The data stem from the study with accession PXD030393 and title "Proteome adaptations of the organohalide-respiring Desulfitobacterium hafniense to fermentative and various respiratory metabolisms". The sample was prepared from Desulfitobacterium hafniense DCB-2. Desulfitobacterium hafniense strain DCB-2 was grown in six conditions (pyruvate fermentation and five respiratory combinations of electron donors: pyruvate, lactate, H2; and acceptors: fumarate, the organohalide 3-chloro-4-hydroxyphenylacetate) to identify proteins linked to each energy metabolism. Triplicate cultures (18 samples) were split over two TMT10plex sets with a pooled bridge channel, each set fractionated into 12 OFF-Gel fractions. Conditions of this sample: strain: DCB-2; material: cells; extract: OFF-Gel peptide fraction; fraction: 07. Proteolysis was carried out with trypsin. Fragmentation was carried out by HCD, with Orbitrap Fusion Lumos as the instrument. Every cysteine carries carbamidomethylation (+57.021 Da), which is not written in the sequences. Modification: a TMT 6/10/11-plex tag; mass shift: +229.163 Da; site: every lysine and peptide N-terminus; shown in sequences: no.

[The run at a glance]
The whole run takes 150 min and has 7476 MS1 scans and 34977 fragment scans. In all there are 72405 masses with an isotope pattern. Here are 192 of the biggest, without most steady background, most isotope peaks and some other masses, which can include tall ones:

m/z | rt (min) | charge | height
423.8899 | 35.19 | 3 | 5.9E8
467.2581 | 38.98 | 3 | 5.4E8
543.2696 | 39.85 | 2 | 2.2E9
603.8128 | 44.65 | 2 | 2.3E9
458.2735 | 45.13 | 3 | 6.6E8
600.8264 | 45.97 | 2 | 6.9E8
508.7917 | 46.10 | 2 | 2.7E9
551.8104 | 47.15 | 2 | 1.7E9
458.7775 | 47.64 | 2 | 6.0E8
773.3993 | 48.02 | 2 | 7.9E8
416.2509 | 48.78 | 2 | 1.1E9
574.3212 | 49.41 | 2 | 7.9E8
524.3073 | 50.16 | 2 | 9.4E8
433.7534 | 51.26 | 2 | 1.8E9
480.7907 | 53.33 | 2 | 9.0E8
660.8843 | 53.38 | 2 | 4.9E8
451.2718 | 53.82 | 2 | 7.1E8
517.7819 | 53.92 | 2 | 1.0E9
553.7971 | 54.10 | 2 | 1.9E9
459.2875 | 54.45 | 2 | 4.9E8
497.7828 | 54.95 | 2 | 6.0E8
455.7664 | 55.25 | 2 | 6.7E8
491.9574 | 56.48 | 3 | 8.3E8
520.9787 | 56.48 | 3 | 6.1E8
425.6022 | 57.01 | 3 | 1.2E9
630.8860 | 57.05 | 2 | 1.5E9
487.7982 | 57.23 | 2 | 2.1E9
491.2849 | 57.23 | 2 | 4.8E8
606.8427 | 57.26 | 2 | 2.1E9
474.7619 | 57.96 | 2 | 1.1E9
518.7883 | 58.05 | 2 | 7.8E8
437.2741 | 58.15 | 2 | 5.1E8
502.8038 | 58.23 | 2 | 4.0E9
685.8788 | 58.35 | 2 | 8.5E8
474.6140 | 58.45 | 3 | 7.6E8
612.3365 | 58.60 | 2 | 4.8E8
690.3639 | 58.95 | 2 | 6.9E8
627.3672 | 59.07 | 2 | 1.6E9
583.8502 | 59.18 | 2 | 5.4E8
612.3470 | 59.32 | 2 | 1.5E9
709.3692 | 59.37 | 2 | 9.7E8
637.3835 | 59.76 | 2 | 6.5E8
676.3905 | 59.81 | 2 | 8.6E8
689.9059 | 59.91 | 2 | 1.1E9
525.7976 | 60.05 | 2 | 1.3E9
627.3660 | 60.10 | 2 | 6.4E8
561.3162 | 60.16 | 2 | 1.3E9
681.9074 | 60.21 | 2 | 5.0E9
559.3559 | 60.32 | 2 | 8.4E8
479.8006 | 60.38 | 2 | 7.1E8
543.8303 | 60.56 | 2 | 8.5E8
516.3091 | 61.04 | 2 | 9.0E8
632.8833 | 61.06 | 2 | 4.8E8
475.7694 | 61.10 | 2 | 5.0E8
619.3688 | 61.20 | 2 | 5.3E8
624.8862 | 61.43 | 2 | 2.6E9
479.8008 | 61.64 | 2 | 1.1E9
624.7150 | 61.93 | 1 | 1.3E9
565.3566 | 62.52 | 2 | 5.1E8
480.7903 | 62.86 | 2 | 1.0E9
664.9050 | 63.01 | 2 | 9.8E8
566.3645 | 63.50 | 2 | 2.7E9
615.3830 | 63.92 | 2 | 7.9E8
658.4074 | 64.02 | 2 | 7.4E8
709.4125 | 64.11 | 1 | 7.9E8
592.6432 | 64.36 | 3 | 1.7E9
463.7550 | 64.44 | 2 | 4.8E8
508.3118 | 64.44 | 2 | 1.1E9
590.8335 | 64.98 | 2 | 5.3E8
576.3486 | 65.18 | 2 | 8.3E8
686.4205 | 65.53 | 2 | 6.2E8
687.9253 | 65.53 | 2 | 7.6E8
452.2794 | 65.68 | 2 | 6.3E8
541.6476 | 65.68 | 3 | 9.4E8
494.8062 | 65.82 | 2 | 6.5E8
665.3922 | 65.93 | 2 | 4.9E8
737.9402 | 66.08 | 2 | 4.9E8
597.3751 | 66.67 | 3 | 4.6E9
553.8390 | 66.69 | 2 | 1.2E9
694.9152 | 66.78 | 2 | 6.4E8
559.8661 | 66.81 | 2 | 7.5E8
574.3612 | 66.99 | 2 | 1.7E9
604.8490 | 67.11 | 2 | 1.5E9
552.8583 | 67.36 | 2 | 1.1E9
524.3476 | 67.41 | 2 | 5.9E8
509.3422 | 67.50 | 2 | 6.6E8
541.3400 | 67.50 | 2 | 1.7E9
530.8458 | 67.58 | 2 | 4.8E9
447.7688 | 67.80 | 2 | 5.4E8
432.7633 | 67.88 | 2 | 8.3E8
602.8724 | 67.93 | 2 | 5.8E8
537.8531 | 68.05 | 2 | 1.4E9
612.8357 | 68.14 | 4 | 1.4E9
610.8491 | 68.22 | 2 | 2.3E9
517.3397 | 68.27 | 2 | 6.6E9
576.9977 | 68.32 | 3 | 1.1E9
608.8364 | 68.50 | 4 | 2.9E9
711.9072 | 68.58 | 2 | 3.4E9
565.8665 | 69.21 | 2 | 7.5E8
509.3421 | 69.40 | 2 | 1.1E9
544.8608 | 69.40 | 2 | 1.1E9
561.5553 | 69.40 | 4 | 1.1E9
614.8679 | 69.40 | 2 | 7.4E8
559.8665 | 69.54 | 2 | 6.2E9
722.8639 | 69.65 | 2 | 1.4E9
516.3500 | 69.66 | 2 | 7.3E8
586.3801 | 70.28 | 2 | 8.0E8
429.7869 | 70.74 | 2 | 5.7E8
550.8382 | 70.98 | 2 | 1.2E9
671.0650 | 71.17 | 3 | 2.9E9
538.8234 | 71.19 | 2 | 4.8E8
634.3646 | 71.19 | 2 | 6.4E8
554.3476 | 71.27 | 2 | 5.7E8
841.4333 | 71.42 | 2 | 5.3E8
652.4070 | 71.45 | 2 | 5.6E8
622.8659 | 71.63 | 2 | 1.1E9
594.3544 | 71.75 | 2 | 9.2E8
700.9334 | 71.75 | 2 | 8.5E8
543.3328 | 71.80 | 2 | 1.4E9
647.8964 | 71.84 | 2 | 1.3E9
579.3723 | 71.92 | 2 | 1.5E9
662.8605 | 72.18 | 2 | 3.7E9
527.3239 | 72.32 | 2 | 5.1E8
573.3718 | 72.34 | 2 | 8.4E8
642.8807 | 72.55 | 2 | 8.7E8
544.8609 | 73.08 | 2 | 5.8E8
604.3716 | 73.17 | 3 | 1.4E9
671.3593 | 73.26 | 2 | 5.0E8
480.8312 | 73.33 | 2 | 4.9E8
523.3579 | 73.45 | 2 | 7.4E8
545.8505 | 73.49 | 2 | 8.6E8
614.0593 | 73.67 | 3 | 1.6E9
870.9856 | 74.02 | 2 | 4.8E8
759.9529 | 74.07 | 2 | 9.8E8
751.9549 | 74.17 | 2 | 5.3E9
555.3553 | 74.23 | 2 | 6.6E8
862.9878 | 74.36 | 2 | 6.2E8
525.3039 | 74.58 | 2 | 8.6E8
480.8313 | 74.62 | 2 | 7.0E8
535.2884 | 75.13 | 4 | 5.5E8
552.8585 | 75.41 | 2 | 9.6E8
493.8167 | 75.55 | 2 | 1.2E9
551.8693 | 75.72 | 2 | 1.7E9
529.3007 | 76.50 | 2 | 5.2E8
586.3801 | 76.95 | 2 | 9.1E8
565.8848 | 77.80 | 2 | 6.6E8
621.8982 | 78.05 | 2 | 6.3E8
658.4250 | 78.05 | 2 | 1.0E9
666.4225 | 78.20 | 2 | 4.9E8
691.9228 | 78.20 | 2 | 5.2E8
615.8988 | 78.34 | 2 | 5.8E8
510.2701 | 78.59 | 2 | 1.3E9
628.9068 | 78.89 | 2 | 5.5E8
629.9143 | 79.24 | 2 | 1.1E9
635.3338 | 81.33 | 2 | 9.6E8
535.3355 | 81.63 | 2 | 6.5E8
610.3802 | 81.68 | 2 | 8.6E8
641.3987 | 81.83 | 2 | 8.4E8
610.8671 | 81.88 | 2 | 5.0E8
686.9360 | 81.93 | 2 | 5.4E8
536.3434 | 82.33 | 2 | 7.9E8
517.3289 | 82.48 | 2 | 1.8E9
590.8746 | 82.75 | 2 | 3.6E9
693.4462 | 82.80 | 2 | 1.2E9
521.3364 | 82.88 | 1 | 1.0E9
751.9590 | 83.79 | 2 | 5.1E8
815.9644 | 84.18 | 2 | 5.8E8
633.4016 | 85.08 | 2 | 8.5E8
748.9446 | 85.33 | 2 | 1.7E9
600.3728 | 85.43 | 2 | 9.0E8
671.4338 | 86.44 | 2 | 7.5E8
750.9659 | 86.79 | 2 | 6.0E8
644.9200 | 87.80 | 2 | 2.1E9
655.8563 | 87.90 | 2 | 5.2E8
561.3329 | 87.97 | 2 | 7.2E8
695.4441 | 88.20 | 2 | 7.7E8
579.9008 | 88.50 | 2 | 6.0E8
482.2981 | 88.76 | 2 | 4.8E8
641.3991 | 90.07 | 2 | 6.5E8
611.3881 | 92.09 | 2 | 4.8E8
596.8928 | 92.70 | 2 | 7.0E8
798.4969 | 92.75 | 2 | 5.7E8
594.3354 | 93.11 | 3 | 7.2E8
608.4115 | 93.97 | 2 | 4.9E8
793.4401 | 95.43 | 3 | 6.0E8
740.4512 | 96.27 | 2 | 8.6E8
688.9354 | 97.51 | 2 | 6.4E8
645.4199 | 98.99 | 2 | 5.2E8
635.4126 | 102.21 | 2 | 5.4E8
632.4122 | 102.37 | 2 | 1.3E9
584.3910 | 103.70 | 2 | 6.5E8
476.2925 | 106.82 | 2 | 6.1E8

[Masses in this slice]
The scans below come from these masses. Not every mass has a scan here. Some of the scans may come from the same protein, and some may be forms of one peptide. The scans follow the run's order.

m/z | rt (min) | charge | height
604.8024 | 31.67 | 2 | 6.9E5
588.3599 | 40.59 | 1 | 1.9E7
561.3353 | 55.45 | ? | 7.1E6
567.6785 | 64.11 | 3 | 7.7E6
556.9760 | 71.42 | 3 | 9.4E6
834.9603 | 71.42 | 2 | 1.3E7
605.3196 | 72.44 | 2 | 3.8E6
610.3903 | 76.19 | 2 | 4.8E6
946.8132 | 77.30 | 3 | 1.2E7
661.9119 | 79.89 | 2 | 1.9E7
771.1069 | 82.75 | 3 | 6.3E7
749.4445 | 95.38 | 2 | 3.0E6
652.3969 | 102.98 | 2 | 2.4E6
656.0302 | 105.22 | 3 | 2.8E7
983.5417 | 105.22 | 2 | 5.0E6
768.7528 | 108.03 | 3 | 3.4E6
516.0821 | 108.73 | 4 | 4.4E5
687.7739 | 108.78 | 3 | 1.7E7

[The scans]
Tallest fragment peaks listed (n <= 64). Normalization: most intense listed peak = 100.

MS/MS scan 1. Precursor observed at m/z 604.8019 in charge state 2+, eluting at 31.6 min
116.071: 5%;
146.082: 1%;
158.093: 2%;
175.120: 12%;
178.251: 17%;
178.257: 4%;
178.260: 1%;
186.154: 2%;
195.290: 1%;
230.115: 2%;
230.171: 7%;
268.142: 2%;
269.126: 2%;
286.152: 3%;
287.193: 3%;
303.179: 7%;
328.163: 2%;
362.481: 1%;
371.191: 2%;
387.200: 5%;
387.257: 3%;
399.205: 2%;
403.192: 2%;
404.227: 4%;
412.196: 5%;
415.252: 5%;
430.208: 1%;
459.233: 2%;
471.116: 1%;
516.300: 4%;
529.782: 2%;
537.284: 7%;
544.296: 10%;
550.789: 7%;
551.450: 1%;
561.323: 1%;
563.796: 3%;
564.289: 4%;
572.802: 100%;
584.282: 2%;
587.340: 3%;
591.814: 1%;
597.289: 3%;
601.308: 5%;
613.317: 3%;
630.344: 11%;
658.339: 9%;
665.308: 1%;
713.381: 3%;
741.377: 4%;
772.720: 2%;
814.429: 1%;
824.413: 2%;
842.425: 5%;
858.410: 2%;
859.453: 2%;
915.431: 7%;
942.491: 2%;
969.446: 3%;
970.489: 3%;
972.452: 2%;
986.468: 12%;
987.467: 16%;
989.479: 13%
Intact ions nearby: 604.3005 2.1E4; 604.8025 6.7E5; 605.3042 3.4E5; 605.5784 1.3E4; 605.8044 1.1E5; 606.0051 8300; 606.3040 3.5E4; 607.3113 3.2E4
Call: GQENM[Oxidation]TQR [0.99]
From: Stage 0 sporulation protein A homolog (Dhaf_3481, B8FQ38)
Ions assigned:
  175.12 y1+ +R
  303.18 y2+ +Q
  404.23 y3+ +T
  665.31 y5+ +NM[Oxidation]
  287.19 b1+ +G
  415.25 b2+ +Q
  544.30 b3+ +E
  658.34 b4+ +N
  158.09 y1-NH3+
  286.15 y2-NH3+
  387.20 y3-NH3+
  601.31 y5-CH4SO+
  858.41 y7-CH4SO+
  741.38 b5-CH4SO+
  842.43 b6-CH4SO+
  970.49 b7-CH4SO+
  387.26 a2+
  516.30 a3+
  630.34 a4+
  572.80 p-CH4SO++
  230.17 cleaved tag

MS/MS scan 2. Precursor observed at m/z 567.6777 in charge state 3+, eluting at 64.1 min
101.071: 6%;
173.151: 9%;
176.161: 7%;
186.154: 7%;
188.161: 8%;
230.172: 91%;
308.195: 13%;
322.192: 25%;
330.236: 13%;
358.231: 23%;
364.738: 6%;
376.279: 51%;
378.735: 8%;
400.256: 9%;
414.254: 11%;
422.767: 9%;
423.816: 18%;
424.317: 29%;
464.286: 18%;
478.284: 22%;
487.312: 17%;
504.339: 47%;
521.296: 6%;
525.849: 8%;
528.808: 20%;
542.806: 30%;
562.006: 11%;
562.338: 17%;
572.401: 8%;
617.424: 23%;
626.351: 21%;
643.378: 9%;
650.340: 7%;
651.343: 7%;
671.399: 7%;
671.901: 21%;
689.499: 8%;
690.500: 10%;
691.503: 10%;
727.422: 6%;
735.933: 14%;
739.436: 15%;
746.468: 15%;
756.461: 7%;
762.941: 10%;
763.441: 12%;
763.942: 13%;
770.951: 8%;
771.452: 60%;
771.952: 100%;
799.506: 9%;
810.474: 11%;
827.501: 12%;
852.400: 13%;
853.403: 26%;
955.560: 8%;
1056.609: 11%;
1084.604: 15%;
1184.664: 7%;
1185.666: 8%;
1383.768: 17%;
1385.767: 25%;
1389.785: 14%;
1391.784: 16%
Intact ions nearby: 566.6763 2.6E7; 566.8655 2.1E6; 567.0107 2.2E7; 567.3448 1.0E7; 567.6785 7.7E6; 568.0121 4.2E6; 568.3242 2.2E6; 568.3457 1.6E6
Call: RQELAQEIQK [0.99]
From: Extracellular solute-binding protein family 5 (Dhaf_0337, B8G0Y5)
Ions assigned:
  376.28 y1+ +K
  504.34 y2+ +Q
  617.42 y3+ +I
  746.47 y4+ +E
  643.38 b3+ +RQE
  322.19 b3++
  756.46 b4+ +L
  378.74 b4++
  827.50 b5+ +A
  414.25 b5++
  955.56 b6+ +Q
  478.28 b6++
  1084.60 b7+ +E
  542.81 b7++
  487.31 y2-NH3+
  626.35 b3-NH3+
  739.44 b4-NH3+
  810.47 b5-NH3+
  799.51 a5+
  1056.61 a7+
  562.01 p-NH3+++
  101.07 immonium Q
  230.17 cleaved tag
  562.34 p-NH3+++ M+1

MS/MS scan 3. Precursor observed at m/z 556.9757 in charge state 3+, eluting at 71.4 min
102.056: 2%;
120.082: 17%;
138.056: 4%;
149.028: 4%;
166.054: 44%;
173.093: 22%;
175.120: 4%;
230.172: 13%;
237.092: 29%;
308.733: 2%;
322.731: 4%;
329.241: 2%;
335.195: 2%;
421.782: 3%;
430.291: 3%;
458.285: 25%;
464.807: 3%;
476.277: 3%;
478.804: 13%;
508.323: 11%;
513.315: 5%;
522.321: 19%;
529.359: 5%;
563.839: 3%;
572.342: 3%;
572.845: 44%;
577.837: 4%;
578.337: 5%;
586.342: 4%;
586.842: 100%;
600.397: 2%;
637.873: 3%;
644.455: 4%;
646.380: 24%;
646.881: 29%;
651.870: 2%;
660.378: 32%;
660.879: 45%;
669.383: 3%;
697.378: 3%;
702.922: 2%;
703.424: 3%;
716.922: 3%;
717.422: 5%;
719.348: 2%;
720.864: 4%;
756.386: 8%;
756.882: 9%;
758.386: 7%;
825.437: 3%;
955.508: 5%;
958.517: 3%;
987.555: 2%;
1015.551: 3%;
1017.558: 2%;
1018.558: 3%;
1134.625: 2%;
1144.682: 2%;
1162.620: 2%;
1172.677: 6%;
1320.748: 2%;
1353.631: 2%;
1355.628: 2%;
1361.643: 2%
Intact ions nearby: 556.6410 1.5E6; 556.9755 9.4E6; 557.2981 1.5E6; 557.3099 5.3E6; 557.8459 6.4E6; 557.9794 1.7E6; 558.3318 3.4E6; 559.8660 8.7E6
Call: GKPTNSEFIAM[Oxidation] [0.99]
From: Stage 0 sporulation protein A homolog (Dhaf_3481, B8FQ38)
Ions assigned:
  166.05 y1+ +M[Oxidation]
  237.09 y2+ +A
  644.46 b2+ +GK
  322.73 b2++
  421.78 b4++ +PT
  478.80 b5++ +N
  522.32 b6++ +S
  1172.68 b7+ +E
  586.84 b7++
  660.38 b8++ +F
  716.92 b9++ +I
  173.09 y2-CH4SO+
  513.32 b6-H2O++
  577.84 b7-H2O++
  651.87 b8-NH3++
  1144.68 a7+
  102.06 immonium E
  120.08 immonium F
  230.17 cleaved tag
  578.34 b7-H2O++ M+1
  660.88 b8++ M+1
  717.42 b9++ M+1

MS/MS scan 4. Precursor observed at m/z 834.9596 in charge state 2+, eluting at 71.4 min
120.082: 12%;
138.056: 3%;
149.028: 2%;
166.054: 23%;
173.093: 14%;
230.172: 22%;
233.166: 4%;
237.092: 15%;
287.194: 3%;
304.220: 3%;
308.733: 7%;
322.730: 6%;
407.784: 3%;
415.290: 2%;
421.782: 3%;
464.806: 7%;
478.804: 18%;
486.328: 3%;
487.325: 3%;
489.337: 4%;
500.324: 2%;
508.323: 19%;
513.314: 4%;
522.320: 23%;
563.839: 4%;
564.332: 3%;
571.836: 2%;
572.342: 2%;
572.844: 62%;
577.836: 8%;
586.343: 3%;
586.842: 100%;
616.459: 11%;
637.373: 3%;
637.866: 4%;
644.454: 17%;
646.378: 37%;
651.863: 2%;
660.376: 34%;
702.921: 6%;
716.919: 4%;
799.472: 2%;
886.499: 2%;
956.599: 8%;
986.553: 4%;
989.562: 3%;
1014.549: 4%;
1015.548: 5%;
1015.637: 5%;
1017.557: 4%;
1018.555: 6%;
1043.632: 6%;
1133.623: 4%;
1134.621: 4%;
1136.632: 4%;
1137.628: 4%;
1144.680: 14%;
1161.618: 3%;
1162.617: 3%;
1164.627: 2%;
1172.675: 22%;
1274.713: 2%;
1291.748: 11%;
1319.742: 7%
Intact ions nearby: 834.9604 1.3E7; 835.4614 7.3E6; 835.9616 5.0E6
The same neutral mass as scan 3, at another charge and at about the same time. Shared peaks include that scan's b5++, b6++, b7+, b7++, b8++, b9++, y1+ and y2+.
Call: GKPTNSEFIAM[Oxidation] [0.99]
From: Stage 0 sporulation protein A homolog (Dhaf_3481, B8FQ38)
Ions assigned:
  166.05 y1+ +M[Oxidation]
  237.09 y2+ +A
  287.19 b1+ +G
  644.45 b2+ +K
  956.60 b5+ +PTN
  478.80 b5++
  1043.63 b6+ +S
  522.32 b6++
  1172.68 b7+ +E
  586.84 b7++
  1319.74 b8+ +F
  660.38 b8++
  716.92 b9++ +I
  173.09 y2-CH4SO+
  513.31 b6-H2O++
  577.84 b7-H2O++
  651.86 b8-NH3++
  616.46 a2+
  1015.64 a6+
  1144.68 a7+
  1291.75 a8+
  120.08 immonium F
  230.17 cleaved tag

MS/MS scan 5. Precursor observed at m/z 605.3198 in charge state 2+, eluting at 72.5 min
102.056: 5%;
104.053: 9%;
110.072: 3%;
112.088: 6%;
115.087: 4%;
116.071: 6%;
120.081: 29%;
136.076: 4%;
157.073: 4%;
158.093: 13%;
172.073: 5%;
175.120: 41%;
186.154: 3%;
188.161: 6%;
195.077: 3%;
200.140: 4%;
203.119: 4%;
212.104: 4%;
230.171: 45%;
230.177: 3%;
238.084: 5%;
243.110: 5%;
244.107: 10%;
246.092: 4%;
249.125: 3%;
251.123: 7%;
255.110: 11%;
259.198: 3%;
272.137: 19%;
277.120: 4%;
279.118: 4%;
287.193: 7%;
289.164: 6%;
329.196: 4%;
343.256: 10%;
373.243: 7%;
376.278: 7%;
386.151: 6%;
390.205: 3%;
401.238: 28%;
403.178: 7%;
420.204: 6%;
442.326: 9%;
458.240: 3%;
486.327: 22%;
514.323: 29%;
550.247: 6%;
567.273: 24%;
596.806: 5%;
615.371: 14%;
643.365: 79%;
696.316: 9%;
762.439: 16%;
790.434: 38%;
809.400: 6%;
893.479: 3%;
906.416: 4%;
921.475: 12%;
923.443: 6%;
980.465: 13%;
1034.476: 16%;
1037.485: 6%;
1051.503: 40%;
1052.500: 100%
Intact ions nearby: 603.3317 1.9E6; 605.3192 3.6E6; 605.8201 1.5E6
Call: GNIEFMNR [0.99]
From: Stage 0 sporulation protein A homolog (Dhaf_3481, B8FQ38)
Ions assigned:
  175.12 y1+ +R
  289.16 y2+ +N
  420.20 y3+ +M
  567.27 y4+ +F
  696.32 y5+ +E
  809.40 y6+ +I
  923.44 y7+ +N
  287.19 b1+ +G
  401.24 b2+ +N
  514.32 b3+ +I
  643.37 b4+ +E
  790.43 b5+ +F
  921.48 b6+ +M
  158.09 y1-NH3+
  272.14 y2-NH3+
  403.18 y3-NH3+
  550.25 y4-NH3+
  906.42 y7-NH3+
  259.20 a1+
  373.24 a2+
  486.33 a3+
  615.37 a4+
  762.44 a5+
  893.48 a6+
  596.81 p-NH3++
  246.09 int. MN
  249.13 int. EF-CO
  251.12 int. FM-CO
  277.12 int. EF
  279.12 int. FM
  390.21 int. IEF
  102.06 immonium E
  104.05 immonium M
  112.09 immonium R-NH3
  120.08 immonium F
  230.17 cleaved tag

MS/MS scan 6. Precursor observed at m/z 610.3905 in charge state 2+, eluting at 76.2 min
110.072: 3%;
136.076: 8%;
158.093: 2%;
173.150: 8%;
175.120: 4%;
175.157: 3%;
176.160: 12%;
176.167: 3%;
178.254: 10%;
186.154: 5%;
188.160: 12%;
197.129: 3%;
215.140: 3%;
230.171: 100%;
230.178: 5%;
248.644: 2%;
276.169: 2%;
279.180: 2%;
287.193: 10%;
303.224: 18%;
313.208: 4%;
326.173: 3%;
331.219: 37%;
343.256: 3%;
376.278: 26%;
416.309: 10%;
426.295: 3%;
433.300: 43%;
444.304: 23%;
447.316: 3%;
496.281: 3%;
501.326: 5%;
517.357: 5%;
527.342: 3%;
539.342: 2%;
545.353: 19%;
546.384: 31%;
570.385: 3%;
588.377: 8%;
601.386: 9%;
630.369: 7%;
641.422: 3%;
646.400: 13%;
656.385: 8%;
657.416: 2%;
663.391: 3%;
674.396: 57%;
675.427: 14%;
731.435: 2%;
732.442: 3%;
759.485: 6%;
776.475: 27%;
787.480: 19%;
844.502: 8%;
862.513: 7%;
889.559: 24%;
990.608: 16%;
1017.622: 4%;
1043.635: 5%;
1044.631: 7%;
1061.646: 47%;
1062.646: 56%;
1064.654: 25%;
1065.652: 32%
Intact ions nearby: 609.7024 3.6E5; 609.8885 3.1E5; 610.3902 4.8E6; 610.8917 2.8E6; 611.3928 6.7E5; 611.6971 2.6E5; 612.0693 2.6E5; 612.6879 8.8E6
Call: TLTEIGK [0.99]
From: Transcriptional regulator, MarR family (Dhaf_2650, B8FW64)
Ions assigned:
  376.28 y1+ +K
  433.30 y2+ +G
  546.38 y3+ +I
  675.43 y4+ +E
  776.48 y5+ +T
  889.56 y6+ +L
  331.22 b1+ +T
  444.30 b2+ +L
  545.35 b3+ +T
  674.40 b4+ +E
  787.48 b5+ +I
  844.50 b6+ +G
  657.42 y4-H2O+
  426.30 b2-H2O+
  527.34 b3-H2O+
  656.39 b4-H2O+
  303.22 a1+
  416.31 a2+
  517.36 a3+
  646.40 a4+
  759.49 a5+
  601.39 p-H2O++
  197.13 int. LT-H2O
  215.14 int. LT
  230.17 cleaved tag

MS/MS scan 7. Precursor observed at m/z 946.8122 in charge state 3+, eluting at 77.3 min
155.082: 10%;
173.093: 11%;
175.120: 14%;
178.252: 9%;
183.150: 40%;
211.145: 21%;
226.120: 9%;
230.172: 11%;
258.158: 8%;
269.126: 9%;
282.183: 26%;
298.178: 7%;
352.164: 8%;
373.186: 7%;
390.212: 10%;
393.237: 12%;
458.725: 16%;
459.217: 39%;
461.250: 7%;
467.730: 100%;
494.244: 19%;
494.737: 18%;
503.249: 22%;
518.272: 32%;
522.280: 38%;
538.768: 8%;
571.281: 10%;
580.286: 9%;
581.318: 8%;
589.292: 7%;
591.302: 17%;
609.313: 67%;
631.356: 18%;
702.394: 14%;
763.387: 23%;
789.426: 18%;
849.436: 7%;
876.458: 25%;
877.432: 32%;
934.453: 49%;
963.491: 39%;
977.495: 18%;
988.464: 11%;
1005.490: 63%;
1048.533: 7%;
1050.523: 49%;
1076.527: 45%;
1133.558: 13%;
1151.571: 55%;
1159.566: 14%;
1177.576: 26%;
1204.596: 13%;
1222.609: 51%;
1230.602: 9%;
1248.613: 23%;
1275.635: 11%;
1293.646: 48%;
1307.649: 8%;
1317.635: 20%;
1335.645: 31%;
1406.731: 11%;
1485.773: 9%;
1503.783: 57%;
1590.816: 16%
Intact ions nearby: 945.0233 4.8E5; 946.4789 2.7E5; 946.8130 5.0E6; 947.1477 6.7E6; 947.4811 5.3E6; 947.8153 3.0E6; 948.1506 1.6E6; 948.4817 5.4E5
Call: YESPGNGAATASPIAATSSSSALGANTR [0.50]; YESPGNGAATASPIAATSSSSAIGANTR [0.50]
The I/L forms fit the peaks equally well.
From: Stage 0 sporulation protein A homolog (Dhaf_3481, B8FQ38)
Ions assigned, taking the likeliest candidate:
  175.12 y1+ +R
  390.21 y3+ +NT
  461.25 y4+ +A
  518.27 y5+ +G
  631.36 y6+ +L
  702.39 y7+ +A
  789.43 y8+ +S
  876.46 y9+ +S
  963.49 y10+ +S
  1050.52 y11+ +S
  1151.57 y12+ +T
  1222.61 y13+ +A
  1293.65 y14+ +A
  1406.73 y15+ +I
  1503.78 y16+ +P
  1590.82 y17+ +S
  393.24 b1+ +Y
  522.28 b2+ +E
  609.31 b3+ +S
  763.39 b5+ +PG
  877.43 b6+ +N
  934.45 b7+ +G
  1005.49 b8+ +A
  1076.53 b9+ +A
  1177.58 b10+ +T
  1248.61 b11+ +A
  1335.65 b12+ +S
  258.16 y2-H2O+
  373.19 y3-NH3+
  1133.56 y12-H2O+
  1204.60 y13-H2O+
  1275.64 y14-H2O+
  1485.77 y16-H2O+
  591.30 b3-H2O+
  988.46 b8-NH3+
  1159.57 b10-H2O+
  1230.60 b11-H2O+
  1317.64 b12-H2O+
  581.32 a3+
  849.44 a6+
  977.50 a8+
  1048.53 a9+
  1307.65 a12+
  155.08 int. PG
  173.09 int. AT
  183.15 int. PI-CO
  211.15 int. PI
  269.13 int. PGN
  282.18 int. PIA
  298.18 int. SPI
  230.17 cleaved tag

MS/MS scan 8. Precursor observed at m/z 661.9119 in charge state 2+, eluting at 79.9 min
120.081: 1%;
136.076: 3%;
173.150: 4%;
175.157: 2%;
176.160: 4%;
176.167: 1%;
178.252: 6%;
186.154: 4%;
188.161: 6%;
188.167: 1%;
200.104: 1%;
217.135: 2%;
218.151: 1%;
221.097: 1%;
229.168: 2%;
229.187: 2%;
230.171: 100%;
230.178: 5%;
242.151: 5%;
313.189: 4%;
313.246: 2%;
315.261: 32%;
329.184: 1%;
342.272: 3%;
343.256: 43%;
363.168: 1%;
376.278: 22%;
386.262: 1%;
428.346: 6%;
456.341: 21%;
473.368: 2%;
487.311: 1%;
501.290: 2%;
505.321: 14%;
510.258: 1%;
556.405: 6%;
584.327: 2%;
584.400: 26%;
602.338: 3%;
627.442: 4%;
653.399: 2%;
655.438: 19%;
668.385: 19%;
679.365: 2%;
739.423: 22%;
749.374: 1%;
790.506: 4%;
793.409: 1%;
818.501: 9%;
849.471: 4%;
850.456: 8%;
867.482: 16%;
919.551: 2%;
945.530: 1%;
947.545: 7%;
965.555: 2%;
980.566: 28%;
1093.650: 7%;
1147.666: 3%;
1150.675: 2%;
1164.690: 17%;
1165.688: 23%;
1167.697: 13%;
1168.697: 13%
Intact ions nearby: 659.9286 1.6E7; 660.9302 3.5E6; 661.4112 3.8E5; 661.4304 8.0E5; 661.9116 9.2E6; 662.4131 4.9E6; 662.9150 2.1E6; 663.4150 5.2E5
Call: IIQAYEK [0.99]
From: PhoH-like protein (Dhaf_4280, B8FUL5)
Ions assigned:
  376.28 y1+ +K
  505.32 y2+ +E
  668.39 y3+ +Y
  739.42 y4+ +A
  867.48 y5+ +Q
  980.57 y6+ +I
  343.26 b1+ +I
  456.34 b2+ +I
  584.40 b3+ +Q
  655.44 b4+ +A
  818.50 b5+ +Y
  947.55 b6+ +E
  487.31 y2-H2O+
  849.47 y5-H2O+
  850.46 y5-NH3+
  315.26 a1+
  428.35 a2+
  556.41 a3+
  627.44 a4+
  790.51 a5+
  919.55 a6+
  653.40 p-NH3++
  200.10 int. QA
  242.15 int. IQ
  313.19 int. IQA
  363.17 int. QAY
  136.08 immonium Y
  230.17 cleaved tag

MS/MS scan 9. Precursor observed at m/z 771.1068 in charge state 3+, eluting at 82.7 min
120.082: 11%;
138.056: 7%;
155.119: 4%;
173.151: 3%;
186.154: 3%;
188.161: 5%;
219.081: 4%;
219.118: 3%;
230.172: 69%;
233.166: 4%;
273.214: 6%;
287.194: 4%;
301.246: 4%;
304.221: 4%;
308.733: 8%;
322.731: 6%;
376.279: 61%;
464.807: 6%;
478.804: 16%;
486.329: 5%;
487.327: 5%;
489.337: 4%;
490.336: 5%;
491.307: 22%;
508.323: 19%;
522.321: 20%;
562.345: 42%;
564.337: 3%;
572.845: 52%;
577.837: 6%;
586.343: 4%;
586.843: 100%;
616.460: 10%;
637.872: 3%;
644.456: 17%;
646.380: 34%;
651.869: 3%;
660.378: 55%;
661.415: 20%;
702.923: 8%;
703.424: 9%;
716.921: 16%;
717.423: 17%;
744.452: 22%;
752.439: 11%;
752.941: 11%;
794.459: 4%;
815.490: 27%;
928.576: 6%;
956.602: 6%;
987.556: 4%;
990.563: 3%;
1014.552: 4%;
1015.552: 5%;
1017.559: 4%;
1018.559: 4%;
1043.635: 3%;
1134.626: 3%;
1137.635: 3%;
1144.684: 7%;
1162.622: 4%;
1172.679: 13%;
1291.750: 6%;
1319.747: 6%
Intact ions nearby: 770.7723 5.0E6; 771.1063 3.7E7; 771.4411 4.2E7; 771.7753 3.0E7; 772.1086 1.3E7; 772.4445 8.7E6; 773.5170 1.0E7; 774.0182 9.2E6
Compared with scan 3, this peptide measures about 642.39 Da heavier. Shared peaks include that scan's b2+, b2++, b5++, b6++, b7+, b7++, b8++ and b9++.
Call: GKPTNSEFIAM[Oxidation]VADK [0.99]
From: Stage 0 sporulation protein A homolog (Dhaf_3481, B8FQ38)
Ions assigned:
  376.28 y1+ +K
  491.31 y2+ +D
  562.35 y3+ +A
  661.42 y4+ +V
  287.19 b1+ +G
  644.46 b2+ +K
  322.73 b2++
  956.60 b5+ +PTN
  478.80 b5++
  1043.64 b6+ +S
  522.32 b6++
  1172.68 b7+ +E
  586.84 b7++
  1319.75 b8+ +F
  660.38 b8++
  716.92 b9++ +I
  752.44 b10++ +A
  744.45 y5-CH4SO+
  815.49 y6-CH4SO+
  928.58 y7-CH4SO+
  577.84 b7-H2O++
  651.87 b8-NH3++
  616.46 a2+
  1144.68 a7+
  1291.75 a8+
  219.08 int. AM[Oxidation]
  120.08 immonium F
  230.17 cleaved tag
  717.42 b9++ M+1
  752.94 b10++ M+1

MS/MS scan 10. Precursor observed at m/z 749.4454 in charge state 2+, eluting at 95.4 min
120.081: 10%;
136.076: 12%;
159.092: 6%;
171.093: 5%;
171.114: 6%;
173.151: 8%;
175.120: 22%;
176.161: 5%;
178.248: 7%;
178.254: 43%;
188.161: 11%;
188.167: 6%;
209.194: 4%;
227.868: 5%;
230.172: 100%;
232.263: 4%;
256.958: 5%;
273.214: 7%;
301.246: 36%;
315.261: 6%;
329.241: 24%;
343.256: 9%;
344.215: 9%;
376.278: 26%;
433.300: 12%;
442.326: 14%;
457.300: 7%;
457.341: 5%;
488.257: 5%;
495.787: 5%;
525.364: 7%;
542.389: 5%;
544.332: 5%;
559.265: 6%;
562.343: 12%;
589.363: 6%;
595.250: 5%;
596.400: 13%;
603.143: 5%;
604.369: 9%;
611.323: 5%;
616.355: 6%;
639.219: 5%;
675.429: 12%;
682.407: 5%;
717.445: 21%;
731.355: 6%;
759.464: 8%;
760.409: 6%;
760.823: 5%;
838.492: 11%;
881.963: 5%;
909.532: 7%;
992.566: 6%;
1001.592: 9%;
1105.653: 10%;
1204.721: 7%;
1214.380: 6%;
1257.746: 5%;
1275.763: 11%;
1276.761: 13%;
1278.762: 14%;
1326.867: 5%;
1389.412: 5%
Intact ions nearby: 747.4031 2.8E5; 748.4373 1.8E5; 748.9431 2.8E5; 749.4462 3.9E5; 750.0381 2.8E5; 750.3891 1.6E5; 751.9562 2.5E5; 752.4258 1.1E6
Call: VLM[Oxidation]AYLEGK [0.99]
From: RNA polymerase, sigma-24 subunit, ECF subfamily (Dhaf_0402, B8G1U6)
Ions assigned:
  376.28 y1+ +K
  433.30 y2+ +G
  562.34 y3+ +E
  675.43 y4+ +L
  838.49 y5+ +Y
  909.53 y6+ +A
  329.24 b1+ +V
  442.33 b2+ +L
  589.36 b3+ +M[Oxidation]
  544.33 y3-H2O+
  992.57 y7-CH4SO+
  1105.65 y8-CH4SO+
  525.36 b3-CH4SO+
  596.40 b4-CH4SO+
  759.46 b5-CH4SO+
  1001.59 b7-CH4SO+
  301.25 a1+
  717.45 p-CH4SO++
  136.08 immonium Y
  230.17 cleaved tag

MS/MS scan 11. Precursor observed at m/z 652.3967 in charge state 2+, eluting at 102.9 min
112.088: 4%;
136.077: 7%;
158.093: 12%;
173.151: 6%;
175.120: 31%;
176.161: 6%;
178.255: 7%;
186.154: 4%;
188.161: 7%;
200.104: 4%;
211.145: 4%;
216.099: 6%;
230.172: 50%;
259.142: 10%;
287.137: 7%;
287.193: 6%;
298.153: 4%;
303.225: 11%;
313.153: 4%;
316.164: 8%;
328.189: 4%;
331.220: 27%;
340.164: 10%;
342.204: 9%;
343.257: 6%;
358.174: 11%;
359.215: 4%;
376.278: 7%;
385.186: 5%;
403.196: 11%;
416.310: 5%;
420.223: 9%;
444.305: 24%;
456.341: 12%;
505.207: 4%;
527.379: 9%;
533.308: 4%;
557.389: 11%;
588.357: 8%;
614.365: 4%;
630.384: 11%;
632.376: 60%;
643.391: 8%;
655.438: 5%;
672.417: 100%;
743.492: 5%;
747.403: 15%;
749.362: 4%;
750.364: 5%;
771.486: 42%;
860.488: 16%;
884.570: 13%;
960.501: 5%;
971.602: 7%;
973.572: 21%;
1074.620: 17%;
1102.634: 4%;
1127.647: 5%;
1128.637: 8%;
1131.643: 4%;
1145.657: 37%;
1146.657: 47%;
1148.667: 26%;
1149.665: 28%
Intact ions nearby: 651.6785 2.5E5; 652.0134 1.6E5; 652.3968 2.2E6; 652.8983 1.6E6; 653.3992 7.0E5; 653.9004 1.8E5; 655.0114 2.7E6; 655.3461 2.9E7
Call: TLLDVISGTR [0.99]
From: RNA polymerase, sigma-24 subunit, ECF subfamily (Dhaf_0402, B8G1U6)
Ions assigned:
  175.12 y1+ +R
  420.22 y4+ +SGT
  533.31 y5+ +I
  632.38 y6+ +V
  747.40 y7+ +D
  860.49 y8+ +L
  973.57 y9+ +L
  331.22 b1+ +T
  444.31 b2+ +L
  557.39 b3+ +L
  672.42 b4+ +D
  771.49 b5+ +V
  884.57 b6+ +I
  971.60 b7+ +S
  158.09 y1-NH3+
  259.14 y2-NH3+
  316.16 y3-NH3+
  403.20 y4-NH3+
  614.37 y6-H2O+
  303.23 a1+
  416.31 a2+
  743.49 a5+
  643.39 p-H2O++
  328.19 int. LDV
  342.20 int. LLD
  112.09 immonium R-NH3
  230.17 cleaved tag

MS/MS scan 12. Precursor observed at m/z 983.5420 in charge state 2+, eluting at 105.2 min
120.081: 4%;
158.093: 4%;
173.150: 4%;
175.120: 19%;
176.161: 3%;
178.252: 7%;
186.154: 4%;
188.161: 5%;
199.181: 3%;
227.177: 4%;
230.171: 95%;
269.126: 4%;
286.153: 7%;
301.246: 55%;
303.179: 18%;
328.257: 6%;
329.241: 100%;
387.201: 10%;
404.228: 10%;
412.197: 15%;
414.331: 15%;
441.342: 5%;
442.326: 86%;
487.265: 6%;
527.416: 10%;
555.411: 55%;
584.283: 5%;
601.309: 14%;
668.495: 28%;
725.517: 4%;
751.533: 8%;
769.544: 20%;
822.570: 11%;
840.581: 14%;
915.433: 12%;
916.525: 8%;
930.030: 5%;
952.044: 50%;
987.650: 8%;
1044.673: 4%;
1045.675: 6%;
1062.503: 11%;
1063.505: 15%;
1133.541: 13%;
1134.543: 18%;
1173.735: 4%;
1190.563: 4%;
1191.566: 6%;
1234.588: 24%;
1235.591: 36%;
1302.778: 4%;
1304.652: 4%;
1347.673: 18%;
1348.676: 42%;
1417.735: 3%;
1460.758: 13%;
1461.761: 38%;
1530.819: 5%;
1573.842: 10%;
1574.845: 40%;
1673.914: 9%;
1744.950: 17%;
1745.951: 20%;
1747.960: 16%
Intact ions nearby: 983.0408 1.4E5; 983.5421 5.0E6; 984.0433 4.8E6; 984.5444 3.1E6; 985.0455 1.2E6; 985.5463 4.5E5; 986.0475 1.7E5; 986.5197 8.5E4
Compared with scan 1, the neutral mass is about 757.48 Da heavier. Shared peaks include scan 1's y1+, y2+ and y3+. Shifted by that mass: that scan's b1+ to 1044.67 (b8+ here).
Call: VIILTAFGQENM[Oxidation]TQR [0.99]
From: Stage 0 sporulation protein A homolog (Dhaf_3481, B8FQ38)
Ions assigned:
  175.12 y1+ +R
  303.18 y2+ +Q
  404.23 y3+ +T
  329.24 b1+ +V
  442.33 b2+ +I
  555.41 b3+ +I
  668.50 b4+ +L
  769.54 b5+ +T
  840.58 b6+ +A
  987.65 b7+ +F
  1044.67 b8+ +G
  158.09 y1-NH3+
  286.15 y2-NH3+
  387.20 y3-NH3+
  487.27 y4-CH4SO+
  601.31 y5-CH4SO+
  915.43 y8-CH4SO+
  1062.50 y9-CH4SO+
  1133.54 y10-CH4SO+
  1234.59 y11-CH4SO+
  1347.67 y12-CH4SO+
  1460.76 y13-CH4SO+
  1573.84 y14-CH4SO+
  751.53 b5-H2O+
  822.57 b6-H2O+
  301.25 a1+
  414.33 a2+
  527.42 a3+
  199.18 int. II-CO
  227.18 int. II
  120.08 immonium F
  230.17 cleaved tag
  1134.54 y10-CH4SO+ M+1

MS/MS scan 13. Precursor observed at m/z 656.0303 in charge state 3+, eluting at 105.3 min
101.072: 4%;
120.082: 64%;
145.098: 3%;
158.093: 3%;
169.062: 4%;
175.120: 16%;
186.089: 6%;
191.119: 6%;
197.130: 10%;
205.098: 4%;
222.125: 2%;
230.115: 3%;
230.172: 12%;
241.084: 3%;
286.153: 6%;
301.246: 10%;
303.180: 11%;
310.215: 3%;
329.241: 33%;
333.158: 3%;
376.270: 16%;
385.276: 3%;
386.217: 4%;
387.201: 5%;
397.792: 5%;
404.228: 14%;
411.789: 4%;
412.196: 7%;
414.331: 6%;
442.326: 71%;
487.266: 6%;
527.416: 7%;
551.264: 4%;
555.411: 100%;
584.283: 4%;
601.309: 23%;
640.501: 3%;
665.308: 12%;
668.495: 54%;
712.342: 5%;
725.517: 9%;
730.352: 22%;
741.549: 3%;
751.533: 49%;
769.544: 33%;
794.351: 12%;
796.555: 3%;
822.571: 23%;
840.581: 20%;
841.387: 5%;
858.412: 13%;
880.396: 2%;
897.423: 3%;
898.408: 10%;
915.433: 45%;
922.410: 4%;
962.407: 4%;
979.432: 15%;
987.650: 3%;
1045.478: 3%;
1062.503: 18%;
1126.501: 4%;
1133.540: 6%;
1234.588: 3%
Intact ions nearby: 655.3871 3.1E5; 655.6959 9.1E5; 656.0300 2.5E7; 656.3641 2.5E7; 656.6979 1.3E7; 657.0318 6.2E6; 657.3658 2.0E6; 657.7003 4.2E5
The same neutral mass as scan 12, in a different charge state and at about the same time. Shared peaks include that scan's b3+, b4+, b5+, b6+, b7+, y1+, y2+ and y3+.
Call: VIILTAFGQENM[Oxidation]TQR [0.99]
From: Stage 0 sporulation protein A homolog (Dhaf_3481, B8FQ38)
Ions assigned:
  175.12 y1+ +R
  303.18 y2+ +Q
  404.23 y3+ +T
  551.26 y4+ +M[Oxidation]
  665.31 y5+ +N
  333.16 y5++
  794.35 y6+ +E
  922.41 y7+ +Q
  979.43 y8+ +G
  1126.50 y9+ +F
  329.24 b1+ +V
  442.33 b2+ +I
  555.41 b3+ +I
  668.50 b4+ +L
  769.54 b5+ +T
  840.58 b6+ +A
  987.65 b7+ +F
  158.09 y1-NH3+
  286.15 y2-NH3+
  386.22 y3-H2O+
  387.20 y3-NH3+
  487.27 y4-CH4SO+
  601.31 y5-CH4SO+
  730.35 y6-CH4SO+
  858.41 y7-CH4SO+
  915.43 y8-CH4SO+
  962.41 y8-NH3+
  1062.50 y9-CH4SO+
  1133.54 y10-CH4SO+
  1234.59 y11-CH4SO+
  751.53 b5-H2O+
  822.57 b6-H2O+
  301.25 a1+
  414.33 a2+
  527.42 a3+
  640.50 a4+
  741.55 a5+
  186.09 int. GQ
  205.10 int. FG
  230.12 int. TQ
  101.07 immonium Q
  120.08 immonium F
  230.17 cleaved tag

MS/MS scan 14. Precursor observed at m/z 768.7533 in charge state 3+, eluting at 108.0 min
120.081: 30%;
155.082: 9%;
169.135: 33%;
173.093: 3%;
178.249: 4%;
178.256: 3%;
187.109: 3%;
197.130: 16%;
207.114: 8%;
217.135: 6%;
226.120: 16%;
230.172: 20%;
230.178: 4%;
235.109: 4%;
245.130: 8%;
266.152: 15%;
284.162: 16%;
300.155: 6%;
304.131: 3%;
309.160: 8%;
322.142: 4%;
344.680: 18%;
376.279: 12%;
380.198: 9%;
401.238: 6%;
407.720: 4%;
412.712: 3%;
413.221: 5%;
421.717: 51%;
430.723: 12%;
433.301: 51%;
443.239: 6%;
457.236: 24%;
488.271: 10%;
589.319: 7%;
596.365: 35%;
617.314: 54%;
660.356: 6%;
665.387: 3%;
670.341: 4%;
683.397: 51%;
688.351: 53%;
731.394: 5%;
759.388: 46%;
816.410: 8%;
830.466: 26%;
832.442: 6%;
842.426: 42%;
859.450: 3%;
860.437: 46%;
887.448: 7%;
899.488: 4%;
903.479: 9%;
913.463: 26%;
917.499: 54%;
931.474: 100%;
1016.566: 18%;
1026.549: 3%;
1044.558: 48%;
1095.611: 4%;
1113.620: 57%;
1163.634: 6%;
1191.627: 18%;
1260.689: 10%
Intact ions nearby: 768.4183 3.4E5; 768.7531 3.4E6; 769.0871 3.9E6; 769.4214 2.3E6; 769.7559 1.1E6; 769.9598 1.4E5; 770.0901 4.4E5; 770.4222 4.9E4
Call: GNSEAATAIFPVSFSYGK [0.99]
From: Extracellular solute-binding protein family 5 (Dhaf_0337, B8G0Y5)
Ions assigned:
  376.28 y1+ +K
  433.30 y2+ +G
  596.37 y3+ +Y
  683.40 y4+ +S
  830.47 y5+ +F
  917.50 y6+ +S
  1016.57 y7+ +V
  1113.62 y8+ +P
  1260.69 y9+ +F
  401.24 b2+ +GN
  488.27 b3+ +S
  617.31 b4+ +E
  688.35 b5+ +A
  759.39 b6+ +A
  860.44 b7+ +T
  931.47 b8+ +A
  1044.56 b9+ +I
  1191.63 b10+ +F
  665.39 y4-H2O+
  899.49 y6-H2O+
  1095.61 y8-H2O+
  670.34 b5-H2O+
  842.43 b7-H2O+
  913.46 b8-H2O+
  1026.55 b9-H2O+
  589.32 a4+
  660.36 a5+
  731.39 a6+
  832.44 a7+
  903.48 a8+
  1163.63 a10+
  155.08 int. AT-H2O
  169.14 int. PV-CO
  173.09 int. AT
  187.11 int. VS
  197.13 int. PV
  207.11 int. SF-CO
  217.14 int. FP-CO
  235.11 int. SF
  245.13 int. FP
  266.15 int. PVS-H2O
  284.16 int. PVS
  304.13 int. SFS-H2O
  322.14 int. SFS
  120.08 immonium F
  230.17 cleaved tag

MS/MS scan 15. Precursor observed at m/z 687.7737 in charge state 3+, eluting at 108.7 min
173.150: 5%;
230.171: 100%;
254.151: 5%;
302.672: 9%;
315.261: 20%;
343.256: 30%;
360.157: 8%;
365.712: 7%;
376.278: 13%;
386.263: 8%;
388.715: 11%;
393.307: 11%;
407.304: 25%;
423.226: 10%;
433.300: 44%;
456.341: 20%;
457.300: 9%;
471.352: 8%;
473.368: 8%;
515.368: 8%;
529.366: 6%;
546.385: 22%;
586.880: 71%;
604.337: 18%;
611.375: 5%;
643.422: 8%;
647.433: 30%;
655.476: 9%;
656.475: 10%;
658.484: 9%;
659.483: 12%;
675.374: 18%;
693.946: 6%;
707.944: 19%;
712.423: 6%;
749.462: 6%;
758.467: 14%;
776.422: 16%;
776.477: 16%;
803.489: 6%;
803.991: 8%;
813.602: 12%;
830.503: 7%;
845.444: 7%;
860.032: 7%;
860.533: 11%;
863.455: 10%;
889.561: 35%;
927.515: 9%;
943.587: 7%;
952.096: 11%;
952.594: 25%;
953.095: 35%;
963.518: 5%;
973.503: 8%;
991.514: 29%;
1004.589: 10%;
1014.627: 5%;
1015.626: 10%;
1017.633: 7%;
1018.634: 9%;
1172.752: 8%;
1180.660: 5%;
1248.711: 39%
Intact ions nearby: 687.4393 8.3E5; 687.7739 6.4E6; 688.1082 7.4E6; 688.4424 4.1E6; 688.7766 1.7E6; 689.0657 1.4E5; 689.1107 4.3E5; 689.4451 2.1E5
Call: ILKPFDLETLGK [0.99]
From: Stage 0 sporulation protein A homolog (Dhaf_3481, B8FQ38)
Ions assigned:
  376.28 y1+ +K
  433.30 y2+ +G
  546.39 y3+ +L
  647.43 y4+ +T
  776.48 y5+ +E
  889.56 y6+ +L
  1004.59 y7+ +D
  1248.71 y9+ +PF
  803.49 y10++ +K
  860.03 y11++ +L
  343.26 b1+ +I
  456.34 b2+ +L
  813.60 b3+ +K
  407.30 b3++
  529.37 b5++ +PF
  1172.75 b6+ +D
  586.88 b6++
  643.42 b7++ +L
  707.94 b8++ +E
  758.47 b9++ +T
  749.46 b9-H2O++
  315.26 a1+
  360.16 int. PFD
  471.35 int. LK
  230.17 cleaved tag
  803.99 y10++ M+1
  860.53 y11++ M+1

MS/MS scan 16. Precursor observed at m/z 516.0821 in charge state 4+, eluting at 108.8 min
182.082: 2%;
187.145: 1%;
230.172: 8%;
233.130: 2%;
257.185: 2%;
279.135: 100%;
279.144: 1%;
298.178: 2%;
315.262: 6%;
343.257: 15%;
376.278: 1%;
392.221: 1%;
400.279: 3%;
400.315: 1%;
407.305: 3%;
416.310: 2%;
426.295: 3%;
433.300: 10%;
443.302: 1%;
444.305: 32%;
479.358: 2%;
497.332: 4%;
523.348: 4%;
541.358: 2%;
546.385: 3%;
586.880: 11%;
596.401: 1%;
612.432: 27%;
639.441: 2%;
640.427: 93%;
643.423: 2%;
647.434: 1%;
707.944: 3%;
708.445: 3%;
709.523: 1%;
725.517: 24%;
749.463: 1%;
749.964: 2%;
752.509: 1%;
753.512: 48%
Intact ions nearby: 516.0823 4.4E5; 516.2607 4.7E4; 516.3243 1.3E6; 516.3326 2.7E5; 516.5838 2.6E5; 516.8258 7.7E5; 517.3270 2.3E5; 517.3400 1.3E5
The same neutral mass as scan 15, in a different charge state and at about the same time. Recurring here: scan 15's b3++, b6++, b7++, b8++, y1+, y2+, y3+ and y4+.
Call: ILKPFDLETLGK [0.90]
From: Stage 0 sporulation protein A homolog (Dhaf_3481, B8FQ38)
Ions assigned:
  376.28 y1+ +K
  433.30 y2+ +G
  546.39 y3+ +L
  647.43 y4+ +T
  343.26 b1+ +I
  407.31 b3++ +LK
  586.88 b6++ +PFD
  643.42 b7++ +L
  707.94 b8++ +E
  749.46 b9-H2O++
  315.26 a1+
  230.17 cleaved tag
  708.45 b8++ M+1
  749.96 b9-H2O++ M+1

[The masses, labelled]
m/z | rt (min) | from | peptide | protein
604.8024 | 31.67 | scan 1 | GQENM[Oxidation]TQR | Stage 0 sporulation protein A homolog (B8FQ38)
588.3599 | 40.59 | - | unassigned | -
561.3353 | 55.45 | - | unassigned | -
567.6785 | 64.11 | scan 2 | RQELAQEIQK | Extracellular solute-binding protein family 5 (B8G0Y5)
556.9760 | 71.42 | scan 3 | GKPTNSEFIAM[Oxidation] | Stage 0 sporulation protein A homolog (B8FQ38)
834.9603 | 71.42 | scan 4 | GKPTNSEFIAM[Oxidation] | Stage 0 sporulation protein A homolog (B8FQ38)
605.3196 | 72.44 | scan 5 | GNIEFMNR | Stage 0 sporulation protein A homolog (B8FQ38)
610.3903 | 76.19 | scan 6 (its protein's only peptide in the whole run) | TLTEIGK | Transcriptional regulator, MarR family (B8FW64) (rests on one peptide)
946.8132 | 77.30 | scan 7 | YESPGNGAATASPIAATSSSSALGANTR (I or L uncertain) | Stage 0 sporulation protein A homolog (B8FQ38)
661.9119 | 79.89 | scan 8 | IIQAYEK | PhoH-like protein (B8FUL5)
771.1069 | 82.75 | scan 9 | GKPTNSEFIAM[Oxidation]VADK | Stage 0 sporulation protein A homolog (B8FQ38)
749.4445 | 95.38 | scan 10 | VLM[Oxidation]AYLEGK | RNA polymerase, sigma-24 subunit, ECF subfamily (B8G1U6)
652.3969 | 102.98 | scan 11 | TLLDVISGTR | RNA polymerase, sigma-24 subunit, ECF subfamily (B8G1U6)
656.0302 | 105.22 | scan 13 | VIILTAFGQENM[Oxidation]TQR | Stage 0 sporulation protein A homolog (B8FQ38)
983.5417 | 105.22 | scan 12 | VIILTAFGQENM[Oxidation]TQR | Stage 0 sporulation protein A homolog (B8FQ38)
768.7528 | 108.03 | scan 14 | GNSEAATAIFPVSFSYGK | Extracellular solute-binding protein family 5 (B8G0Y5)
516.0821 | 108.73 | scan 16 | ILKPFDLETLGK | Stage 0 sporulation protein A homolog (B8FQ38)
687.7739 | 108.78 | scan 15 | ILKPFDLETLGK | Stage 0 sporulation protein A homolog (B8FQ38)

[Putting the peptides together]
- Scans 1, 3, 4, 5, 7, 9, 12, 13, 15 and 16: 7 peptides of Stage 0 sporulation protein A homolog (Dhaf_3481, B8FQ38). These scans cover residues 81-95, 105-116, 130-157, 233-240 and 251-265 of its 272 residues.
- Scans 2 and 14: 2 peptides of Extracellular solute-binding protein family 5 (Dhaf_0337, B8G0Y5). These scans cover residues 308-325 and 467-476 of its 521 residues.
- Scans 10 and 11: 2 peptides of RNA polymerase, sigma-24 subunit, ECF subfamily (Dhaf_0402, B8G1U6). These scans cover residues 132-141 and 173-181 of its 217 residues.